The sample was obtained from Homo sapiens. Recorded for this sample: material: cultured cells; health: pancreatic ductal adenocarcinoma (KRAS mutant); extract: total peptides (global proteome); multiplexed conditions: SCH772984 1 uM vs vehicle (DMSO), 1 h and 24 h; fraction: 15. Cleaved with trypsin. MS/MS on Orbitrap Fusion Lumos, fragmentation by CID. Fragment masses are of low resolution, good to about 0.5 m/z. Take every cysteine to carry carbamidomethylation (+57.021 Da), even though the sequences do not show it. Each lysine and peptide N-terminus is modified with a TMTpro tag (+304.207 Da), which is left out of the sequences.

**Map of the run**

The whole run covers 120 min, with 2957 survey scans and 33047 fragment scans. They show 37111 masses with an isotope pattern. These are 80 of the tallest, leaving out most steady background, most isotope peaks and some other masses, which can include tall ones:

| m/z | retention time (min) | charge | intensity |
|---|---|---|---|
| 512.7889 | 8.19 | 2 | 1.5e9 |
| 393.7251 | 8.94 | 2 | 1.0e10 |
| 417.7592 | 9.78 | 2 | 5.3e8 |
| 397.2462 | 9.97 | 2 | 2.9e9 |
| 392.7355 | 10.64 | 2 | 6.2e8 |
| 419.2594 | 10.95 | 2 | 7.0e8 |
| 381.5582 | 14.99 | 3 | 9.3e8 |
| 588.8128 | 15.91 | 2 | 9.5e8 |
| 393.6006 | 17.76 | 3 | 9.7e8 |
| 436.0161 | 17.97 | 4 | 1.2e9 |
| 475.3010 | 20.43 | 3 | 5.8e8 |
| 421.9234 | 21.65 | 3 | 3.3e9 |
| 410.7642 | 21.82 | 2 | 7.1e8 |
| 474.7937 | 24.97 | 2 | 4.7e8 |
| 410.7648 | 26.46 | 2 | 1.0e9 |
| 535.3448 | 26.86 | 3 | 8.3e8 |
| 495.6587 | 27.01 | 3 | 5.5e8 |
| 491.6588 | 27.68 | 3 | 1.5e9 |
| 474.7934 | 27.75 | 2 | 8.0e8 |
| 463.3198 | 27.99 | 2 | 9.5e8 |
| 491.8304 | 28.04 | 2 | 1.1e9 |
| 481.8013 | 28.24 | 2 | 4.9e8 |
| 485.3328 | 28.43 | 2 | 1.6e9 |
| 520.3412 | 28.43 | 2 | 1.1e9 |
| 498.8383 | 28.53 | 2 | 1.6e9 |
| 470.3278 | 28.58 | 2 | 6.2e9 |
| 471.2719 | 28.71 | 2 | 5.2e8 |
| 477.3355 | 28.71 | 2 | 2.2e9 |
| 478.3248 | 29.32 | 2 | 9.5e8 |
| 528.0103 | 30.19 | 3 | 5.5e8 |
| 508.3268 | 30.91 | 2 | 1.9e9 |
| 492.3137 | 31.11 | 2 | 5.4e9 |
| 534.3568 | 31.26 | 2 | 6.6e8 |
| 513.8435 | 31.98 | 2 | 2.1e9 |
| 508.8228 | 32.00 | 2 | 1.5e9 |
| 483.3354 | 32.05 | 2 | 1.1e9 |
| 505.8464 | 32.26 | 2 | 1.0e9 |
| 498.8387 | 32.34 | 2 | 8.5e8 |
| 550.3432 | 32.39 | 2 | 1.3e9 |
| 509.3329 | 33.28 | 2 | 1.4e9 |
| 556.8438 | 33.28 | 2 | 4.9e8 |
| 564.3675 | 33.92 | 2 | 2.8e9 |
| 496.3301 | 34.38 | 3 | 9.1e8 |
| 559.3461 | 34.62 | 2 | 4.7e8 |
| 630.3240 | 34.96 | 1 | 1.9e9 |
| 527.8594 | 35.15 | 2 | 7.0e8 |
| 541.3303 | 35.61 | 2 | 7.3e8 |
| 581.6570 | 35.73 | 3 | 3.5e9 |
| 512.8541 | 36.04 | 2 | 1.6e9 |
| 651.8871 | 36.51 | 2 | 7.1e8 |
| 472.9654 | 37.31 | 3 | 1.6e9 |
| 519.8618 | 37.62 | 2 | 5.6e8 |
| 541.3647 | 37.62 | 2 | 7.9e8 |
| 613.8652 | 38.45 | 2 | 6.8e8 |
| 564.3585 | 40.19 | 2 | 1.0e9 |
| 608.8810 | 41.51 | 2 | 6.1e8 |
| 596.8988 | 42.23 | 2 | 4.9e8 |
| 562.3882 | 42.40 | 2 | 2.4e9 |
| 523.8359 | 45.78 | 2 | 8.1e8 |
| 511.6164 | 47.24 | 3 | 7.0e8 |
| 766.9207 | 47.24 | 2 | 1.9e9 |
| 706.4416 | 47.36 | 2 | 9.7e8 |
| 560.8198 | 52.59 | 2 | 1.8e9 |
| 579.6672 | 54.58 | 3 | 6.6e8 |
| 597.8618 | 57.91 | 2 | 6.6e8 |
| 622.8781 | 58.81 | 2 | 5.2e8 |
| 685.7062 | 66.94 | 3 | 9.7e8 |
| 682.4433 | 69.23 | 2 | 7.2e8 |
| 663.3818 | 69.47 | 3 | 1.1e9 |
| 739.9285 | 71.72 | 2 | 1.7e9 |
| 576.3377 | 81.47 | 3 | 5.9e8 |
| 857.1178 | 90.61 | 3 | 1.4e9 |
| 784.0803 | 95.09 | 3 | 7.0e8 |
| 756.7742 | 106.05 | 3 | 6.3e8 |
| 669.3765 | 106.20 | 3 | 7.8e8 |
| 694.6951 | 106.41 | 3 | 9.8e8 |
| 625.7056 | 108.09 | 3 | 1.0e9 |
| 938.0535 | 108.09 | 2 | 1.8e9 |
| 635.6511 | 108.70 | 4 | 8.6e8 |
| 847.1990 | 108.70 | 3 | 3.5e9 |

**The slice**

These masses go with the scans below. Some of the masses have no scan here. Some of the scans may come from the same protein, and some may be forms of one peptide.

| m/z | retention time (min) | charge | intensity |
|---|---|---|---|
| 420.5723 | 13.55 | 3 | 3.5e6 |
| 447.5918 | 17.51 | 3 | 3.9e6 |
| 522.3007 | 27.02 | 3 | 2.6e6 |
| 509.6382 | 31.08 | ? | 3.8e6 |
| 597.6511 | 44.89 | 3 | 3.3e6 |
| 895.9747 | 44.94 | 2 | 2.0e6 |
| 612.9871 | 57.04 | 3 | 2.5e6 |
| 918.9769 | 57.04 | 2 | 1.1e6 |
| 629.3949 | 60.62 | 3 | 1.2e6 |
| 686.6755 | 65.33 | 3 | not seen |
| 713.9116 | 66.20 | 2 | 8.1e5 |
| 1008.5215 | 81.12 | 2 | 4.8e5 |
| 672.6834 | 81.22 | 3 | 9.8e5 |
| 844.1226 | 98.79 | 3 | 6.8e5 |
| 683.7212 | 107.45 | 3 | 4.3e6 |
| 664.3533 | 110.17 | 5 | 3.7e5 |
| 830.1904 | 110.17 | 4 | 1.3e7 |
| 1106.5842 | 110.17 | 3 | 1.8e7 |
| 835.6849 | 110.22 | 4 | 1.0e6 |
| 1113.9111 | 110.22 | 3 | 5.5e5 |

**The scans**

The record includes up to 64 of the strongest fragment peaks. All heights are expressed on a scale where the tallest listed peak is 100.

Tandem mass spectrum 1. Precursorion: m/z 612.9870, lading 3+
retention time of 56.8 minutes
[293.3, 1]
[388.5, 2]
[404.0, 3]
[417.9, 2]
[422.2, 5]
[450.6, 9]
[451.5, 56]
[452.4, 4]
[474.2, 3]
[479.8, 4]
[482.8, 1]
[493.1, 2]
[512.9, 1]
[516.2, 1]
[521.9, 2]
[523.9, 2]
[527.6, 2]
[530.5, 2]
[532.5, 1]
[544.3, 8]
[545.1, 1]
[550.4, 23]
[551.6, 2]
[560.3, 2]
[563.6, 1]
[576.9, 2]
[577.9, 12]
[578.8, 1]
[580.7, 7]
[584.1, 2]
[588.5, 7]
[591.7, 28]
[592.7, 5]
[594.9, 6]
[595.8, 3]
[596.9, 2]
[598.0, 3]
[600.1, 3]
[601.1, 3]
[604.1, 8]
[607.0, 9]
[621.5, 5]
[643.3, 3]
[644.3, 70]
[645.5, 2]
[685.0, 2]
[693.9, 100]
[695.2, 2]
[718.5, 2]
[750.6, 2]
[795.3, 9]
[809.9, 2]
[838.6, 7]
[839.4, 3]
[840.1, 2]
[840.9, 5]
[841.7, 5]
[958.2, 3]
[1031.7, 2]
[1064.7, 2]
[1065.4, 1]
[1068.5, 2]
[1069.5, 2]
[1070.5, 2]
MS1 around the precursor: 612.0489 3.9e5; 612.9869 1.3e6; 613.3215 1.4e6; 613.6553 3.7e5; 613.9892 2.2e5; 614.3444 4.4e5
Putative peptide: CCAVYEEAVK (99%)
Source protein: U3 small nucleolar RNA-associated protein 6 homolog (UTP6, Q9NYH9)
Peak identities:
451.5: y_1
550.4: y_2
621.5: y_3
750.6: y_4
521.9: y_6++
607.0: y_8++
795.3: b_4
479.8: b_5++
544.3: b_6++
644.3: b_8++
693.9: b_9++
452.4: y_1 isotope

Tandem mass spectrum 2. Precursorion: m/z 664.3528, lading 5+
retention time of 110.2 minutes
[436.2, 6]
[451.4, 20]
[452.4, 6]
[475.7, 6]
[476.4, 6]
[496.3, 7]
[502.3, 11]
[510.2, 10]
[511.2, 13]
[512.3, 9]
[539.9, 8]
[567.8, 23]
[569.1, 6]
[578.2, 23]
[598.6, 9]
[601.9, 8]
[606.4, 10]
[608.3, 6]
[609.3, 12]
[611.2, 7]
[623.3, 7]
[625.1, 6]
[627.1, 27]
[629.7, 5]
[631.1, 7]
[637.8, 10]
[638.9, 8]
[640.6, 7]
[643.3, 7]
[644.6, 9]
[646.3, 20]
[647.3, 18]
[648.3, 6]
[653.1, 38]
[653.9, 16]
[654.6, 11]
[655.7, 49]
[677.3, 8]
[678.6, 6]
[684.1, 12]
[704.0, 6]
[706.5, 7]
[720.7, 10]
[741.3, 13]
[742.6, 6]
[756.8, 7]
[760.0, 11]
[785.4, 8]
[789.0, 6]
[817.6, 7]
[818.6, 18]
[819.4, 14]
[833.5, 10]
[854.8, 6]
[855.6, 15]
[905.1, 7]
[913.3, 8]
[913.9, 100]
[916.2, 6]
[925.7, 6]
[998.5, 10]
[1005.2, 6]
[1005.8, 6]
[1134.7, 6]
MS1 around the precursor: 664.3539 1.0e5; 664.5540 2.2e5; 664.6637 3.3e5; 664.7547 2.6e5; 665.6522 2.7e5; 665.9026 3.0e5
Putative peptide: NECLEAGTLFQDPSFPAIPSALGFK (90%)
Source protein: Calpain-2 catalytic subunit (CAPN2, P17655)
Peak identities:
451.4: y_1
598.6: y_2
655.7: y_3
653.1: y_10++
818.6: y_13++
998.5: b_15-H2O++
452.4: y_1 isotope

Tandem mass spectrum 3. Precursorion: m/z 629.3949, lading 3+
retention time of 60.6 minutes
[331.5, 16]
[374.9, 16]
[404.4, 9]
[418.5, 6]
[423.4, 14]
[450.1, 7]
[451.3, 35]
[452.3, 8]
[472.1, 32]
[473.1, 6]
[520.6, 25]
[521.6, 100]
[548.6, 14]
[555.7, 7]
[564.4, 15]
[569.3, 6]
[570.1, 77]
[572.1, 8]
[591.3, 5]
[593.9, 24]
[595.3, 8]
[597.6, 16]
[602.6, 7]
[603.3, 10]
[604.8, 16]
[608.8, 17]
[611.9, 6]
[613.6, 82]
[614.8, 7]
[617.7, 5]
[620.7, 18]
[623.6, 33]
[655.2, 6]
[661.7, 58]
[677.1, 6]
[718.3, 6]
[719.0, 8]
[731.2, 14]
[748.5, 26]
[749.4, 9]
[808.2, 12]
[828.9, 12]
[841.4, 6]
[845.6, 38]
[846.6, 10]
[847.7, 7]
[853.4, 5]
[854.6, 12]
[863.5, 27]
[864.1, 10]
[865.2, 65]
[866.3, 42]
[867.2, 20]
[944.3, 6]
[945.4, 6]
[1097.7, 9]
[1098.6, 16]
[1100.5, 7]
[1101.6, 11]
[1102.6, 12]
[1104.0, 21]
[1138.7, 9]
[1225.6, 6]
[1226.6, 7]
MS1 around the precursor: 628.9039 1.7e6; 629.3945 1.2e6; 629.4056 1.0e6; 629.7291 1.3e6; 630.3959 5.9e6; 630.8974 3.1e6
Putative peptide: REAALPPVSPLK (99%)
Source protein: Eukaryotic translation initiation factor 4 gamma 1 (EIF4G1, Q04637)
Peak identities:
451.3: y_1
564.4: y_2
748.5: y_4
374.9: y_4++
521.6: y_7++
845.6: b_5
423.4: b_5++
472.1: b_6++
520.6: b_7++
1138.7: b_8
570.1: b_8++
718.3: b_11++
331.5: b_3++ or y_3++
613.6: y_9++ or b_9++
661.7: y_3 or b_10++
623.6: p-H2O+++
452.3: y_1 isotope
749.4: y_4 isotope
846.6: b_5 isotope

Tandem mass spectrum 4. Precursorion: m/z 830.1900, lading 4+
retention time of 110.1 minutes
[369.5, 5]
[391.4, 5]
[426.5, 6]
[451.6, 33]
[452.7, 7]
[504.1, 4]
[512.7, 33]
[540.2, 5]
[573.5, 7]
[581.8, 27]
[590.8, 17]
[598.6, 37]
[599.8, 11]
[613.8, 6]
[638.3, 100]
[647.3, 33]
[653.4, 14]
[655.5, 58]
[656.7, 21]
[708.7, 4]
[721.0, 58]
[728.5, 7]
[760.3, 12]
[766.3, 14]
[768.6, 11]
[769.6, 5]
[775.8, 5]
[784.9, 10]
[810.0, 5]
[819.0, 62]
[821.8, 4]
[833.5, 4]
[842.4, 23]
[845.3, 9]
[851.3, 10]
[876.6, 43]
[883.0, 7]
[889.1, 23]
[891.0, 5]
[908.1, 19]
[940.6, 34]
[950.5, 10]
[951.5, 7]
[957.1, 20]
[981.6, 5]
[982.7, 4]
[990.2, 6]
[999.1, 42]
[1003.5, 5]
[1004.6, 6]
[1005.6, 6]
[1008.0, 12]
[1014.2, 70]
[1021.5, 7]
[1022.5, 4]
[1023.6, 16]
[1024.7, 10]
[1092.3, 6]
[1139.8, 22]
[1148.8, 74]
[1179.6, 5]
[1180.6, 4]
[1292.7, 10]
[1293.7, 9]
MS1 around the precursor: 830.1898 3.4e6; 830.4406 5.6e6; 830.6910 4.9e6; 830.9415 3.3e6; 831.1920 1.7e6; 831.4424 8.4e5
Same neutral mass as scan 2, at another charge and at about the same time. Recurring here: scan 2's y_1, y_2, y_3 and y_10++.
Putative peptide: NECLEAGTLFQDPSFPAIPSALGFK (99%)
Source protein: Calpain-2 catalytic subunit (CAPN2, P17655)
Peak identities:
451.6: y_1
598.6: y_2
655.5: y_3
768.6: y_4
1023.6: y_7
512.7: y_7++
653.4: y_10++
950.5: b_5
1021.5: b_6
1179.6: b_8
1292.7: b_9
1003.5: b_6-H2O
391.4: a_1
452.7: y_1 isotope
769.6: y_4 isotope
951.5: b_5 isotope
1022.5: b_6 isotope
1024.7: y_7 isotope
1180.6: b_8 isotope
1293.7: b_9 isotope

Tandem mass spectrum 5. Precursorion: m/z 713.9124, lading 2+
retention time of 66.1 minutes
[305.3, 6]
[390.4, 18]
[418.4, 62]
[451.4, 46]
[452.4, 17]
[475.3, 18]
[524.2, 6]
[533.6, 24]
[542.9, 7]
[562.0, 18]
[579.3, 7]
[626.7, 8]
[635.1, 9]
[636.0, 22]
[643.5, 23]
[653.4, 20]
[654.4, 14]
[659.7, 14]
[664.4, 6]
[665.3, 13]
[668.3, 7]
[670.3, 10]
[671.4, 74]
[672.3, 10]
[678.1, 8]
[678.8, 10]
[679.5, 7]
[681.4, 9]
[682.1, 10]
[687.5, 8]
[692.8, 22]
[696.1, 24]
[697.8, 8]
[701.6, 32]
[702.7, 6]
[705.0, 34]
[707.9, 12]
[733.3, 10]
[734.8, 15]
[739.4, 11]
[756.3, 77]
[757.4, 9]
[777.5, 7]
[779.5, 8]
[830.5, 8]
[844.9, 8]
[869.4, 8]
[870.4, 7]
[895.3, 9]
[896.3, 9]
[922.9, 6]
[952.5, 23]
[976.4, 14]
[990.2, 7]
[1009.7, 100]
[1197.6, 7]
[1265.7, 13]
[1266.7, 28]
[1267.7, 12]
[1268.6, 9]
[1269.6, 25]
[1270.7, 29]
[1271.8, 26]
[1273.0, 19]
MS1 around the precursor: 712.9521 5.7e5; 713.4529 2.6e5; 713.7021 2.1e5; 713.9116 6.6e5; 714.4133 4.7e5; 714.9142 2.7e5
Putative peptide: LGPVPPGLCGR (99%)
Source protein: E3 ubiquitin-protein ligase TRIM4 (TRIM4, Q9C037)
Peak identities:
756.3: y_7
952.5: y_9
1009.7: y_10
418.4: b_1
475.3: b_2
671.4: b_4
739.4: y_7-NH3
653.4: b_4-H2O
390.4: a_1
643.5: a_4
705.0: p-H2O++
672.3: b_4 isotope
757.4: y_7 isotope

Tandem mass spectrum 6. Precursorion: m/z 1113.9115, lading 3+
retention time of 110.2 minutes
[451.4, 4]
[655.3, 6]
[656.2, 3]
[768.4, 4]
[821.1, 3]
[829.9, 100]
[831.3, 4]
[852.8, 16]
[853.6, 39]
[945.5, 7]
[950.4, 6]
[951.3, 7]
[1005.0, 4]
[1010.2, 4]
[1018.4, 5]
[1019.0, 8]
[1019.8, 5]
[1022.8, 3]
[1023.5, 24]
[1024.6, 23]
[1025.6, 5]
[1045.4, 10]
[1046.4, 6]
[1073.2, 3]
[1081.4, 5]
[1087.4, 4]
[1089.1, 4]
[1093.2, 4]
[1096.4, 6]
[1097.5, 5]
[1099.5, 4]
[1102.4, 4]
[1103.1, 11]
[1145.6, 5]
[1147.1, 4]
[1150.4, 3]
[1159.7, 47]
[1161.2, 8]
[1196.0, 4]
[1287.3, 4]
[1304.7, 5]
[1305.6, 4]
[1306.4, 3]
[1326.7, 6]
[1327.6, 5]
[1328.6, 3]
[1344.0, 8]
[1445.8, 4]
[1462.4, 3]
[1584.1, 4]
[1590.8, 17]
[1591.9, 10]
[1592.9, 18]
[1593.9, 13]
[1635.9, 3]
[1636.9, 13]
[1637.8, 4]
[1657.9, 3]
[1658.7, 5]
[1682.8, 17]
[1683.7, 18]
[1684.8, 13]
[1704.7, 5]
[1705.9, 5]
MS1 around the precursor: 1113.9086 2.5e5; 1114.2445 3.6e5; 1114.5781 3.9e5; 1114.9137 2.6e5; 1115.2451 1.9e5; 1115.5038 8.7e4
Compared with scan 4, this peptide measures about 21.98 Da heavier. Recurring here: scan 4's b_5, y_1, y_3, y_4 and y_7.
Putative peptide: NECLEAGTLFQDPSFPAIPSALGFK plus a sodium ion in place of a proton (+21.982 Da), site not determined (90%)
Source protein: Calpain-2 catalytic subunit (CAPN2, P17655)
Peak identities:
451.4: y_1
655.3: y_3
768.4: y_4
1023.5: y_7
1304.7: y_10
1635.9: y_13
950.4: b_5
1704.7: b_12
852.8: b_12++
1018.4: b_15++
656.2: y_3 isotope
1305.6: y_10 isotope
1705.9: b_12 isotope

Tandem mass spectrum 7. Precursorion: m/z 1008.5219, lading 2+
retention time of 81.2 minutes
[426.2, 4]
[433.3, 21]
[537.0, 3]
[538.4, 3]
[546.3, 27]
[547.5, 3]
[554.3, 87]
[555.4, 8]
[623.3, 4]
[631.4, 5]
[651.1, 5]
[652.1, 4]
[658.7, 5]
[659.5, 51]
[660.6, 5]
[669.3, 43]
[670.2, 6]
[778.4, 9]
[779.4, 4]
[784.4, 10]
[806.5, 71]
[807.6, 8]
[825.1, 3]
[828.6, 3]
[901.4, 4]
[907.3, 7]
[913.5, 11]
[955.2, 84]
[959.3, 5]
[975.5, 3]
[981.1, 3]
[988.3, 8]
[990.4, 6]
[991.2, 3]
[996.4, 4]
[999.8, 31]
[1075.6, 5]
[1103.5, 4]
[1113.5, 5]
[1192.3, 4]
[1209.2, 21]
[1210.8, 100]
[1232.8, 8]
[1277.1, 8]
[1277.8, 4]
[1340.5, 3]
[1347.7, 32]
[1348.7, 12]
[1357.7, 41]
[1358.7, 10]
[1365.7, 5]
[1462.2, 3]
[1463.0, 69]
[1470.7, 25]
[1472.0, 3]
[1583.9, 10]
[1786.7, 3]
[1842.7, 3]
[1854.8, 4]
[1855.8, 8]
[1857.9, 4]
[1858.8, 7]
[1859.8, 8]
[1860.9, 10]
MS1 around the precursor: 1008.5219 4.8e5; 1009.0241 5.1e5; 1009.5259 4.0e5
Putative peptide: QLLFPAEEDN(+0.98)GAGPPR (95%)
Source protein: Rho guanine nucleotide exchange factor 1 (ARHGEF1, Q92888)
Peak identities:
426.2: y_4
554.3: y_6
669.3: y_7
784.4: y_8
913.5: y_9
1113.5: y_11
1210.8: y_12
1357.7: y_13
1470.7: y_14
1583.9: y_15
433.3: b_1
546.3: b_2
659.5: b_3
806.5: b_4
1232.8: b_8
1347.7: b_9
1463.0: b_10
1340.5: y_13-NH3
631.4: a_3
778.4: a_4
1075.6: a_7
999.8: p-H2O++
547.5: b_2 isotope
555.4: y_6 isotope
660.6: b_3 isotope
670.2: y_7 isotope
807.6: b_4 isotope
1348.7: b_9 isotope
1358.7: y_13 isotope

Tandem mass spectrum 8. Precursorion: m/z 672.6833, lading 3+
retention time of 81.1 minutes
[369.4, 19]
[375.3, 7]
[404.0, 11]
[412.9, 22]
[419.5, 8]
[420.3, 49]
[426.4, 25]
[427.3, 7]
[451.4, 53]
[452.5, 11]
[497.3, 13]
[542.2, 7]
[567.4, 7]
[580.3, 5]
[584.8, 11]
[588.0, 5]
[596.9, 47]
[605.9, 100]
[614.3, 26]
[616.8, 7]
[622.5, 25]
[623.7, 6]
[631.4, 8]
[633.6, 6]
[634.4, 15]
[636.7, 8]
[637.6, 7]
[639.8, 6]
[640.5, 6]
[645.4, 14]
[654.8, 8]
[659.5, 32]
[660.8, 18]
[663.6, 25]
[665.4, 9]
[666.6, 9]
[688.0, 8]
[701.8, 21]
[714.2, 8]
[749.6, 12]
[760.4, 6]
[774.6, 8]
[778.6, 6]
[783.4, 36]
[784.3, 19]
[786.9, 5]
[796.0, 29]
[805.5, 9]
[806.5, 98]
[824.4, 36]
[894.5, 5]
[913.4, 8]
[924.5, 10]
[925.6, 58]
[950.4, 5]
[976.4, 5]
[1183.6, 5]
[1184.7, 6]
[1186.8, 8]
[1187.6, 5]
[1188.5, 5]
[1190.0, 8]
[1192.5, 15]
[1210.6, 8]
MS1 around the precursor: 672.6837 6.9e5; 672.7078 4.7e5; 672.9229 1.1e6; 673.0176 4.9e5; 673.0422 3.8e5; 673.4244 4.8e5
The same neutral mass as scan 7, in a different charge state and at about the same time. The peaks in common include scan 7's b_3, b_4, y_4, y_9 and y_12.
Putative peptide: QLLFPAEEDN(+0.98)GAGPPR (80%) / none of these (20%)
Source protein: Rho guanine nucleotide exchange factor 1 (ARHGEF1, Q92888), if the peptide is right
Peak identities:
369.4: y_3
426.4: y_4
497.3: y_5
913.4: y_9
1210.6: y_12
605.9: y_12++
659.5: b_3
806.5: b_4
404.0: b_4++
616.8: b_8++
760.4: b_11++
796.0: b_12++
824.4: b_13++
1192.5: y_12-H2O
596.9: y_12-H2O++
665.4: b_9-H2O++
631.4: a_3
427.3: y_4 isotope

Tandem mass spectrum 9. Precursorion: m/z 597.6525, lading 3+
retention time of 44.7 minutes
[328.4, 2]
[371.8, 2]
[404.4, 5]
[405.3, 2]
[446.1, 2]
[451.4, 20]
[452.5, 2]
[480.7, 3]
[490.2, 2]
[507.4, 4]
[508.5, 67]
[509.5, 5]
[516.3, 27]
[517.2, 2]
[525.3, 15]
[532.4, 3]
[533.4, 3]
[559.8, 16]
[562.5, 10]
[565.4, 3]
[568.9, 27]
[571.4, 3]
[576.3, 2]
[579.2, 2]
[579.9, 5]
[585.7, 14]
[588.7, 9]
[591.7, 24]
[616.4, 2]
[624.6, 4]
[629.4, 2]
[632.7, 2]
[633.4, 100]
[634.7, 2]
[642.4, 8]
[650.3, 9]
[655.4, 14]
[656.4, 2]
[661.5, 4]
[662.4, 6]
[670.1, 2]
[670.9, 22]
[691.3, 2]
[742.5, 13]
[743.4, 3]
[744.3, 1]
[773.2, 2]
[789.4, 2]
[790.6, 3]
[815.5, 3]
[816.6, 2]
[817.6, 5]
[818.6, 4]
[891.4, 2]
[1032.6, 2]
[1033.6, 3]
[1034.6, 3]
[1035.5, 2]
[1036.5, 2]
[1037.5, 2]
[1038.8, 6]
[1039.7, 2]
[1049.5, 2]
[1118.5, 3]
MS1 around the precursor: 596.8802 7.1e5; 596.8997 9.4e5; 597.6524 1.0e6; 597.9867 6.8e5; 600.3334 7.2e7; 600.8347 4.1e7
Putative peptide: ESEPGSSASFGK (99%)
Source protein: mRNA-capping enzyme (RNGTT, O60942)
Peak identities:
451.4: y_1
508.5: y_2
655.4: y_3
328.4: y_3++
742.5: y_4
371.8: y_4++
571.4: y_9++
650.3: b_3
891.4: b_6
1049.5: b_8
525.3: b_8++
568.9: b_9++
642.4: b_10++
562.5: y_9-H2O++
516.3: b_8-H2O++
559.8: b_9-H2O++
633.4: b_10-H2O++
591.7: p-H2O+++
452.5: y_1 isotope
509.5: y_2 isotope
656.4: y_3 isotope
743.4: y_4 isotope

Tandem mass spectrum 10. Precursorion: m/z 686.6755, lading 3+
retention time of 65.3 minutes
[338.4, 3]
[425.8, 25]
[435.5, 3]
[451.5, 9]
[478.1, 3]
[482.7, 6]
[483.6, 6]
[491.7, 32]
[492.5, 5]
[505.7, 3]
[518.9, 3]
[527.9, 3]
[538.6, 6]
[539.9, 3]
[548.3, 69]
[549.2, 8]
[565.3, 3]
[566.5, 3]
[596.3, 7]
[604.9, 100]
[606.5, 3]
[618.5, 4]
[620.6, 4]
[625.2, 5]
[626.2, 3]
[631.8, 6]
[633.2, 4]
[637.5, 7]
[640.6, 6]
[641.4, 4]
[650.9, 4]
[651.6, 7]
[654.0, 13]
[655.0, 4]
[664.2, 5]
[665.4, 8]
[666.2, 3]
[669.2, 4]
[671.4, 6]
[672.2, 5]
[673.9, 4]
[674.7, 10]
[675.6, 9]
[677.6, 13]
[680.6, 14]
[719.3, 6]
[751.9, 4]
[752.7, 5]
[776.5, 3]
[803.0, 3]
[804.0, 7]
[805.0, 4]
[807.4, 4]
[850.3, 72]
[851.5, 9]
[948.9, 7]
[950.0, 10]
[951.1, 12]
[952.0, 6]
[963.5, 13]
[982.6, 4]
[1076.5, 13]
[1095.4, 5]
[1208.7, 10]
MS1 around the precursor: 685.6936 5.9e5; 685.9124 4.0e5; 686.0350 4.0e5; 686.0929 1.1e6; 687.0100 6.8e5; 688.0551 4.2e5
Putative peptide: SSEM(+15.99)NILIPQDGDYR (90%)
Source protein: Adenylyl cyclase-associated protein 2 (CAP2, P40123)
Peak identities:
625.2: y_5
850.3: y_7
425.8: y_7++
963.5: y_8
1076.5: y_9
982.6: b_6
491.7: b_6++
1095.4: b_7
548.3: b_7++
1208.7: b_8
604.9: b_8++
680.6: p-H2O+++
851.5: y_7 isotope

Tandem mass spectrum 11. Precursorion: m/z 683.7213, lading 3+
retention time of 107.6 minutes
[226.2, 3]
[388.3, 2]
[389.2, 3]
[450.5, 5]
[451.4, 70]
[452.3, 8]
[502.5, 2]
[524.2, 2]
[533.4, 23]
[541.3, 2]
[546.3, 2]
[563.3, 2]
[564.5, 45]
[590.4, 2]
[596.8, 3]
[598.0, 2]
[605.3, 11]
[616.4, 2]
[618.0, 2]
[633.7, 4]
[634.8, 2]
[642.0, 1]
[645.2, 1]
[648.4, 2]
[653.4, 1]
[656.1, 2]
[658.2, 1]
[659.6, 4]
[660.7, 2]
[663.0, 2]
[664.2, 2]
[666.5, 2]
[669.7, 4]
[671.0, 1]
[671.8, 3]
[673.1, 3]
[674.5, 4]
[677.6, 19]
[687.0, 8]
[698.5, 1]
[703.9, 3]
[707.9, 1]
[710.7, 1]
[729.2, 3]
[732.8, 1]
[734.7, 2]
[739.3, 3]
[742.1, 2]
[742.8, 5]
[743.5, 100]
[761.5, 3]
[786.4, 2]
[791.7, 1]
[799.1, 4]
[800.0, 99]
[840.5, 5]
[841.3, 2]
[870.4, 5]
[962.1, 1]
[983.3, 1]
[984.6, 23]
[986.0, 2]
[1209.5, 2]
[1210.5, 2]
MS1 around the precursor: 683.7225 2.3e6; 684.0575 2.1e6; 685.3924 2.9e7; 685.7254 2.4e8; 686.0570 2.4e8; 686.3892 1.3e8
Putative peptide: TFWMNPQYLIK (99%)
Source protein: Calpain-2 catalytic subunit (CAPN2, P17655)
Peak identities:
451.4: y_1
226.2: y_1++
564.5: y_2
677.6: y_3
840.5: y_4
533.4: y_6++
656.1: y_8++
739.3: b_3
870.4: b_4
984.6: b_5
541.3: b_6++
605.3: b_7++
687.0: b_8++
743.5: b_9++
800.0: b_10++
659.6: y_3-H2O
452.3: y_1 isotope
660.7: y_3-H2O isotope
841.3: y_4 isotope

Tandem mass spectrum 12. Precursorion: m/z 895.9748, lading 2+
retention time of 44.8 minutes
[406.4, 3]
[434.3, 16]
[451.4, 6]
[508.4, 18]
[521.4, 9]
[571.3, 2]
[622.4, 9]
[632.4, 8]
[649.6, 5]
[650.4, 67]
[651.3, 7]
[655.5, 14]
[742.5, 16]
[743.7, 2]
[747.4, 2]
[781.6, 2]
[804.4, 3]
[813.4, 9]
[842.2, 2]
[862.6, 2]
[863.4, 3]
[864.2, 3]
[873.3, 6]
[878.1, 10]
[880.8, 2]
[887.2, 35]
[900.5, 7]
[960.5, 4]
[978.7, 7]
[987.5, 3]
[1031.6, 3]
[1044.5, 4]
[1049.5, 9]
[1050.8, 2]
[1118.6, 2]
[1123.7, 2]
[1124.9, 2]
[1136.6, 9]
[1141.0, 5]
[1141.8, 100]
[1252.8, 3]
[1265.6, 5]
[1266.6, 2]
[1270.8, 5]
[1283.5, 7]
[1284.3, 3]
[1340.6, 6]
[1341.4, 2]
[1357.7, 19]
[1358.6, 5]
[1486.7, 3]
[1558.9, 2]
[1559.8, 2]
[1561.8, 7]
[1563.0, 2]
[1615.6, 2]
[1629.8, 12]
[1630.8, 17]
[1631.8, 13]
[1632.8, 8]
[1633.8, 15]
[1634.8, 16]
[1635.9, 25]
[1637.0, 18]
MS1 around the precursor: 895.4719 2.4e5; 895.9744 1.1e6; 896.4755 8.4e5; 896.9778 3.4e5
Same neutral mass as scan 9, in a different charge state and at about the same time. Shared peaks include that scan's b_3, b_8, y_1, y_2, y_3, y_4 and y_9++.
Putative peptide: ESEPGSSASFGK (99%)
Source protein: mRNA-capping enzyme (RNGTT, O60942)
Peak identities:
451.4: y_1
508.4: y_2
655.5: y_3
742.5: y_4
813.4: y_5
900.5: y_6
987.5: y_7
1044.5: y_8
1141.8: y_9
571.3: y_9++
1270.8: y_10
1357.7: y_11
434.3: b_1
521.4: b_2
650.4: b_3
747.4: b_4
804.4: b_5
978.7: b_7
1049.5: b_8
1136.6: b_9
1340.6: b_11
1123.7: y_9-H2O
1252.8: y_10-H2O
632.4: b_3-H2O
960.5: b_7-H2O
1031.6: b_8-H2O
1118.6: b_9-H2O
1265.6: b_10-H2O
406.4: a_1
622.4: a_3
863.4: a_6
887.2: p-H2O++
651.3: b_3 isotope
1358.6: y_11 isotope

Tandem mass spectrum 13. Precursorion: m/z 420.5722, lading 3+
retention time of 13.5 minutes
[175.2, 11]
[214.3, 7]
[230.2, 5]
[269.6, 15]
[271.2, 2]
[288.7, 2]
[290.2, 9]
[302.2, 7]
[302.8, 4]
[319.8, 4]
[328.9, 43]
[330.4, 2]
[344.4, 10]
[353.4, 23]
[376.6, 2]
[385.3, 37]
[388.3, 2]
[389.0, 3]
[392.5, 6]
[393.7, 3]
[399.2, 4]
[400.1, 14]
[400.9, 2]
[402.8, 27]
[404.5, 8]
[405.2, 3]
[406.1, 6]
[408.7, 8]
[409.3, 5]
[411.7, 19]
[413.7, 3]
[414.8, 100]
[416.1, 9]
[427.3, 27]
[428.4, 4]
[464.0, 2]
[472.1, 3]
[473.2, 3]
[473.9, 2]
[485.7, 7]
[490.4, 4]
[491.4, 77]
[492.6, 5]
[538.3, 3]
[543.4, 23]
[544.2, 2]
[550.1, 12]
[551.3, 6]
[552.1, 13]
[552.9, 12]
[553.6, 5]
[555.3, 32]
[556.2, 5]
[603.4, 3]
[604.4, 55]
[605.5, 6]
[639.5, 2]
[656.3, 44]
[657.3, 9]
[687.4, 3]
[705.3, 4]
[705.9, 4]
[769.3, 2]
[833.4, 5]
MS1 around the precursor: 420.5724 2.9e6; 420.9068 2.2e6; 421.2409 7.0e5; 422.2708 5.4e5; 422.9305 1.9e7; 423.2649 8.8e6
Putative peptide: SVITQHDR (99%)
Source protein: UDP-GlcNAc:betaGal beta-1,3-N-acetylglucosaminyltransferase 7 (B3GNT7, Q8NFL0)
Peak identities:
175.2: y_1
290.2: y_2
427.3: y_3
555.3: y_4
656.3: y_5
328.9: y_5++
385.3: y_6++
491.4: b_2
604.4: b_3
353.4: b_4++
543.4: b_7++
344.4: b_4-H2O++
414.8: p-H2O+++
428.4: y_3 isotope
492.6: b_2 isotope
556.2: y_4 isotope
605.5: b_3 isotope
657.3: y_5 isotope

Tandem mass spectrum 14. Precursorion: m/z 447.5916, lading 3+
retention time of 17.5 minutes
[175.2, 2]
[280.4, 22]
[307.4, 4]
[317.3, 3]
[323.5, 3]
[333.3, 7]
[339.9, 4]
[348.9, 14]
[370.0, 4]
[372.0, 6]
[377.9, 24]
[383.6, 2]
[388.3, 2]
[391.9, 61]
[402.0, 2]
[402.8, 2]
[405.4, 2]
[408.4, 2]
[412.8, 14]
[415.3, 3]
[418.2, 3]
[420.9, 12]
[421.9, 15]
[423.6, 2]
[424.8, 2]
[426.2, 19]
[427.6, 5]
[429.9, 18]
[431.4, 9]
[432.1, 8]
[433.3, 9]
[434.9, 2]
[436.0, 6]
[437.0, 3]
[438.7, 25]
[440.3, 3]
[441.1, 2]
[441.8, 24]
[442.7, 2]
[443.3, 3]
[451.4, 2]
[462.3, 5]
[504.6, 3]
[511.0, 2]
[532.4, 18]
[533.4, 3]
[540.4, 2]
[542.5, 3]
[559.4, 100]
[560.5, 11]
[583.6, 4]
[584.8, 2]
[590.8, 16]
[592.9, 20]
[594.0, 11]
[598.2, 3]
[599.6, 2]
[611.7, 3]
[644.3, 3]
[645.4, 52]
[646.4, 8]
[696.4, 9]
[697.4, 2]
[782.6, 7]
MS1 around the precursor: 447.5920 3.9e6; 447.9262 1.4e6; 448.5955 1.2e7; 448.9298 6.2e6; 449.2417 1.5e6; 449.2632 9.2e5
Putative peptide: QVLHPEASR (99%)
Source protein: Epithelial splicing regulatory protein 2 (ESRP2, Q9H6T0)
Peak identities:
175.2: y_1
333.3: y_3
462.3: y_4
559.4: y_5
280.4: y_5++
696.4: y_6
348.9: y_6++
433.3: b_1
532.4: b_2
645.4: b_3
782.6: b_4
391.9: b_4++
440.3: b_5++
431.4: b_5-H2O++
441.8: p-H2O+++
533.4: b_2 isotope
560.5: y_5 isotope
646.4: b_3 isotope
697.4: y_6 isotope

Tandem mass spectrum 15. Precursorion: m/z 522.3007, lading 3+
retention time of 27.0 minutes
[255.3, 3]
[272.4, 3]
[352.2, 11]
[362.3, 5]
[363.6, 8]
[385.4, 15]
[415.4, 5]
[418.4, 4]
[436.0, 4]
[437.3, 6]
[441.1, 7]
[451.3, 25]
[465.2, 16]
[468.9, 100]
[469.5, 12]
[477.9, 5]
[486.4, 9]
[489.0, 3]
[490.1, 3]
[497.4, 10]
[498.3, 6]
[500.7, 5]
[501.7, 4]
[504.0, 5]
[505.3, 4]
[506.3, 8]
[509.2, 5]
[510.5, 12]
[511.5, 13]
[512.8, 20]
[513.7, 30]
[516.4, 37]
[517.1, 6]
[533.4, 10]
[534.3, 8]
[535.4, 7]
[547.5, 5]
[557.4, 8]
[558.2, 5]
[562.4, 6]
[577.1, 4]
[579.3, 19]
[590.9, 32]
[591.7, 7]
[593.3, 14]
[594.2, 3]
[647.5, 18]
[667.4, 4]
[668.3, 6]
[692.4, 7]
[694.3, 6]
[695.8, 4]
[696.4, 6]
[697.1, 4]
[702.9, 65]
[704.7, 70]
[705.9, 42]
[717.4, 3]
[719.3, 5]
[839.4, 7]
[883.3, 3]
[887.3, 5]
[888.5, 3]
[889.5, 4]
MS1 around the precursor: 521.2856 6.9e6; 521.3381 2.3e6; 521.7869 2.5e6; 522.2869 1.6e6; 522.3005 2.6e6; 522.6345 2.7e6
Putative peptide: GPPR(+14.02)GGPGGELPR (85%) / none of these (15%)
Source protein: Eukaryotic translation initiation factor 4 gamma 1 (EIF4G1, Q04637)
Peak identities:
385.4: y_3
839.4: y_9
505.3: y_10++
362.3: b_1
469.5: b_7++
590.9: b_10++
647.5: b_11++
593.3: y_12-H2O++
516.4: p-H2O+++

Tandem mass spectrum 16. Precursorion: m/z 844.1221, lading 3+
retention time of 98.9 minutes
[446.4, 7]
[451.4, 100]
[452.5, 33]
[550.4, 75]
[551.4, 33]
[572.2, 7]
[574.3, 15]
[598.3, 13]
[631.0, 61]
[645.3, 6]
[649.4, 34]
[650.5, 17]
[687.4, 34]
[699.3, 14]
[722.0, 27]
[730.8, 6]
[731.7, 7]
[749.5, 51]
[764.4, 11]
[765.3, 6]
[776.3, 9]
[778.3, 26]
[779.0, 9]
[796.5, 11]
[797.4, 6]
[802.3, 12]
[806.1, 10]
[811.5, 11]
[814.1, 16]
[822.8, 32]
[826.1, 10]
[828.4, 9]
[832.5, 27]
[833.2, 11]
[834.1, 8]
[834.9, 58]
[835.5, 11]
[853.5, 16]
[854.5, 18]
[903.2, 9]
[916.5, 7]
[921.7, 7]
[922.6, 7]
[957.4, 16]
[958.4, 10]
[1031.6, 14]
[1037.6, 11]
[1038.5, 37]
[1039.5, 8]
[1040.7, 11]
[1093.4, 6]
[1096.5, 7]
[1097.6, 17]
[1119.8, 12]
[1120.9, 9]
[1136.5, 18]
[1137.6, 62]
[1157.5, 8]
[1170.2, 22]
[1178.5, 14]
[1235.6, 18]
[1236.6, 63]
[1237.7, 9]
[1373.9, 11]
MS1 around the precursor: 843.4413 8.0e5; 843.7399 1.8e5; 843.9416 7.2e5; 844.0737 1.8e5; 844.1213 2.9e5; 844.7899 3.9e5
Putative peptide: TQEIQENLLSLEETM(+15.99)K (99%)
Source protein: Rho guanine nucleotide exchange factor 1 (ARHGEF1, Q92888)
Peak identities:
451.4: y_1
598.3: y_2
699.3: y_3
828.4: y_4
957.4: y_5
1157.5: y_7
749.5: y_10++
814.1: y_11++
776.3: b_4
631.0: b_8++
1373.9: b_9
687.4: b_9++
730.8: b_10++
916.5: b_13++
1040.7: b_15++
811.5: y_4-NH3
645.3: b_3-H2O
722.0: b_10-H2O++
1031.6: b_15-H2O++
452.5: y_1 isotope
958.4: y_5 isotope

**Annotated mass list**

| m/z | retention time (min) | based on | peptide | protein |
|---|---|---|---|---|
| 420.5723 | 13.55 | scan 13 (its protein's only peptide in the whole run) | SVITQHDR | B3GNT7 (rests on one peptide) |
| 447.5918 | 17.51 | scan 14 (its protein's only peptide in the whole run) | QVLHPEASR | ESRP2 (rests on one peptide) |
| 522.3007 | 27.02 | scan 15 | GPPR(+14.02)GGPGGELPR | EIF4G1 |
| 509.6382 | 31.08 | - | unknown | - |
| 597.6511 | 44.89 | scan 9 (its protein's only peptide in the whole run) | ESEPGSSASFGK | RNGTT (rests on one peptide) |
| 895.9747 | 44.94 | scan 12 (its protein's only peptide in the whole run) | ESEPGSSASFGK | RNGTT (rests on one peptide) |
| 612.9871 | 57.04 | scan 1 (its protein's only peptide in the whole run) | CCAVYEEAVK | UTP6 (rests on one peptide) |
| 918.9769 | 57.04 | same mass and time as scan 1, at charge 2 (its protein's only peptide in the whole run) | CCAVYEEAVK | UTP6 (rests on one peptide) |
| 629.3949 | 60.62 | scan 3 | REAALPPVSPLK | EIF4G1 |
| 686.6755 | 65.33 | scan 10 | SSEM(+15.99)NILIPQDGDYR | CAP2 |
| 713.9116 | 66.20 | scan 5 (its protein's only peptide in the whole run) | LGPVPPGLCGR | TRIM4 (rests on one peptide) |
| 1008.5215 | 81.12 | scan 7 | QLLFPAEEDN(+0.98)GAGPPR | ARHGEF1 |
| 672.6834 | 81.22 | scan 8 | QLLFPAEEDN(+0.98)GAGPPR (uncertain) | ARHGEF1, if the peptide is right |
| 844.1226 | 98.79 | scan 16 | TQEIQENLLSLEETM(+15.99)K | ARHGEF1 |
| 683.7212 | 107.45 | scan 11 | TFWMNPQYLIK | CAPN2 |
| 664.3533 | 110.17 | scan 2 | NECLEAGTLFQDPSFPAIPSALGFK | CAPN2 |
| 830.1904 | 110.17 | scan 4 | NECLEAGTLFQDPSFPAIPSALGFK | CAPN2 |
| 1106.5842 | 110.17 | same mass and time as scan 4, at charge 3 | NECLEAGTLFQDPSFPAIPSALGFK | CAPN2 |
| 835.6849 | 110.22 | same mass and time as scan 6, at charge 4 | NECLEAGTLFQDPSFPAIPSALGFK, carrying a sodium ion in place of a proton (+21.982 Da) at an undetermined site | CAPN2 |
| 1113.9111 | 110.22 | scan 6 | NECLEAGTLFQDPSFPAIPSALGFK plus a sodium ion in place of a proton (+21.982 Da), site not determined | CAPN2 |

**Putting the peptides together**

- Scans 2, 4, 6 and 11: 2 peptides of Calpain-2 catalytic subunit (CAPN2, P17655). These scans cover residues 37-61 and 380-390 of its 700 residues.
- Scans 3 and 15: 2 peptides of Eukaryotic translation initiation factor 4 gamma 1 (EIF4G1, Q04637). These scans cover residues 682-694 and 1223-1234 of its 1599 residues.
- Scans 7 and 16: 2 peptides of Rho guanine nucleotide exchange factor 1 (ARHGEF1, Q92888). These scans cover residues 836-851 and 867-882 of its 912 residues. Scan 8 may belong here too.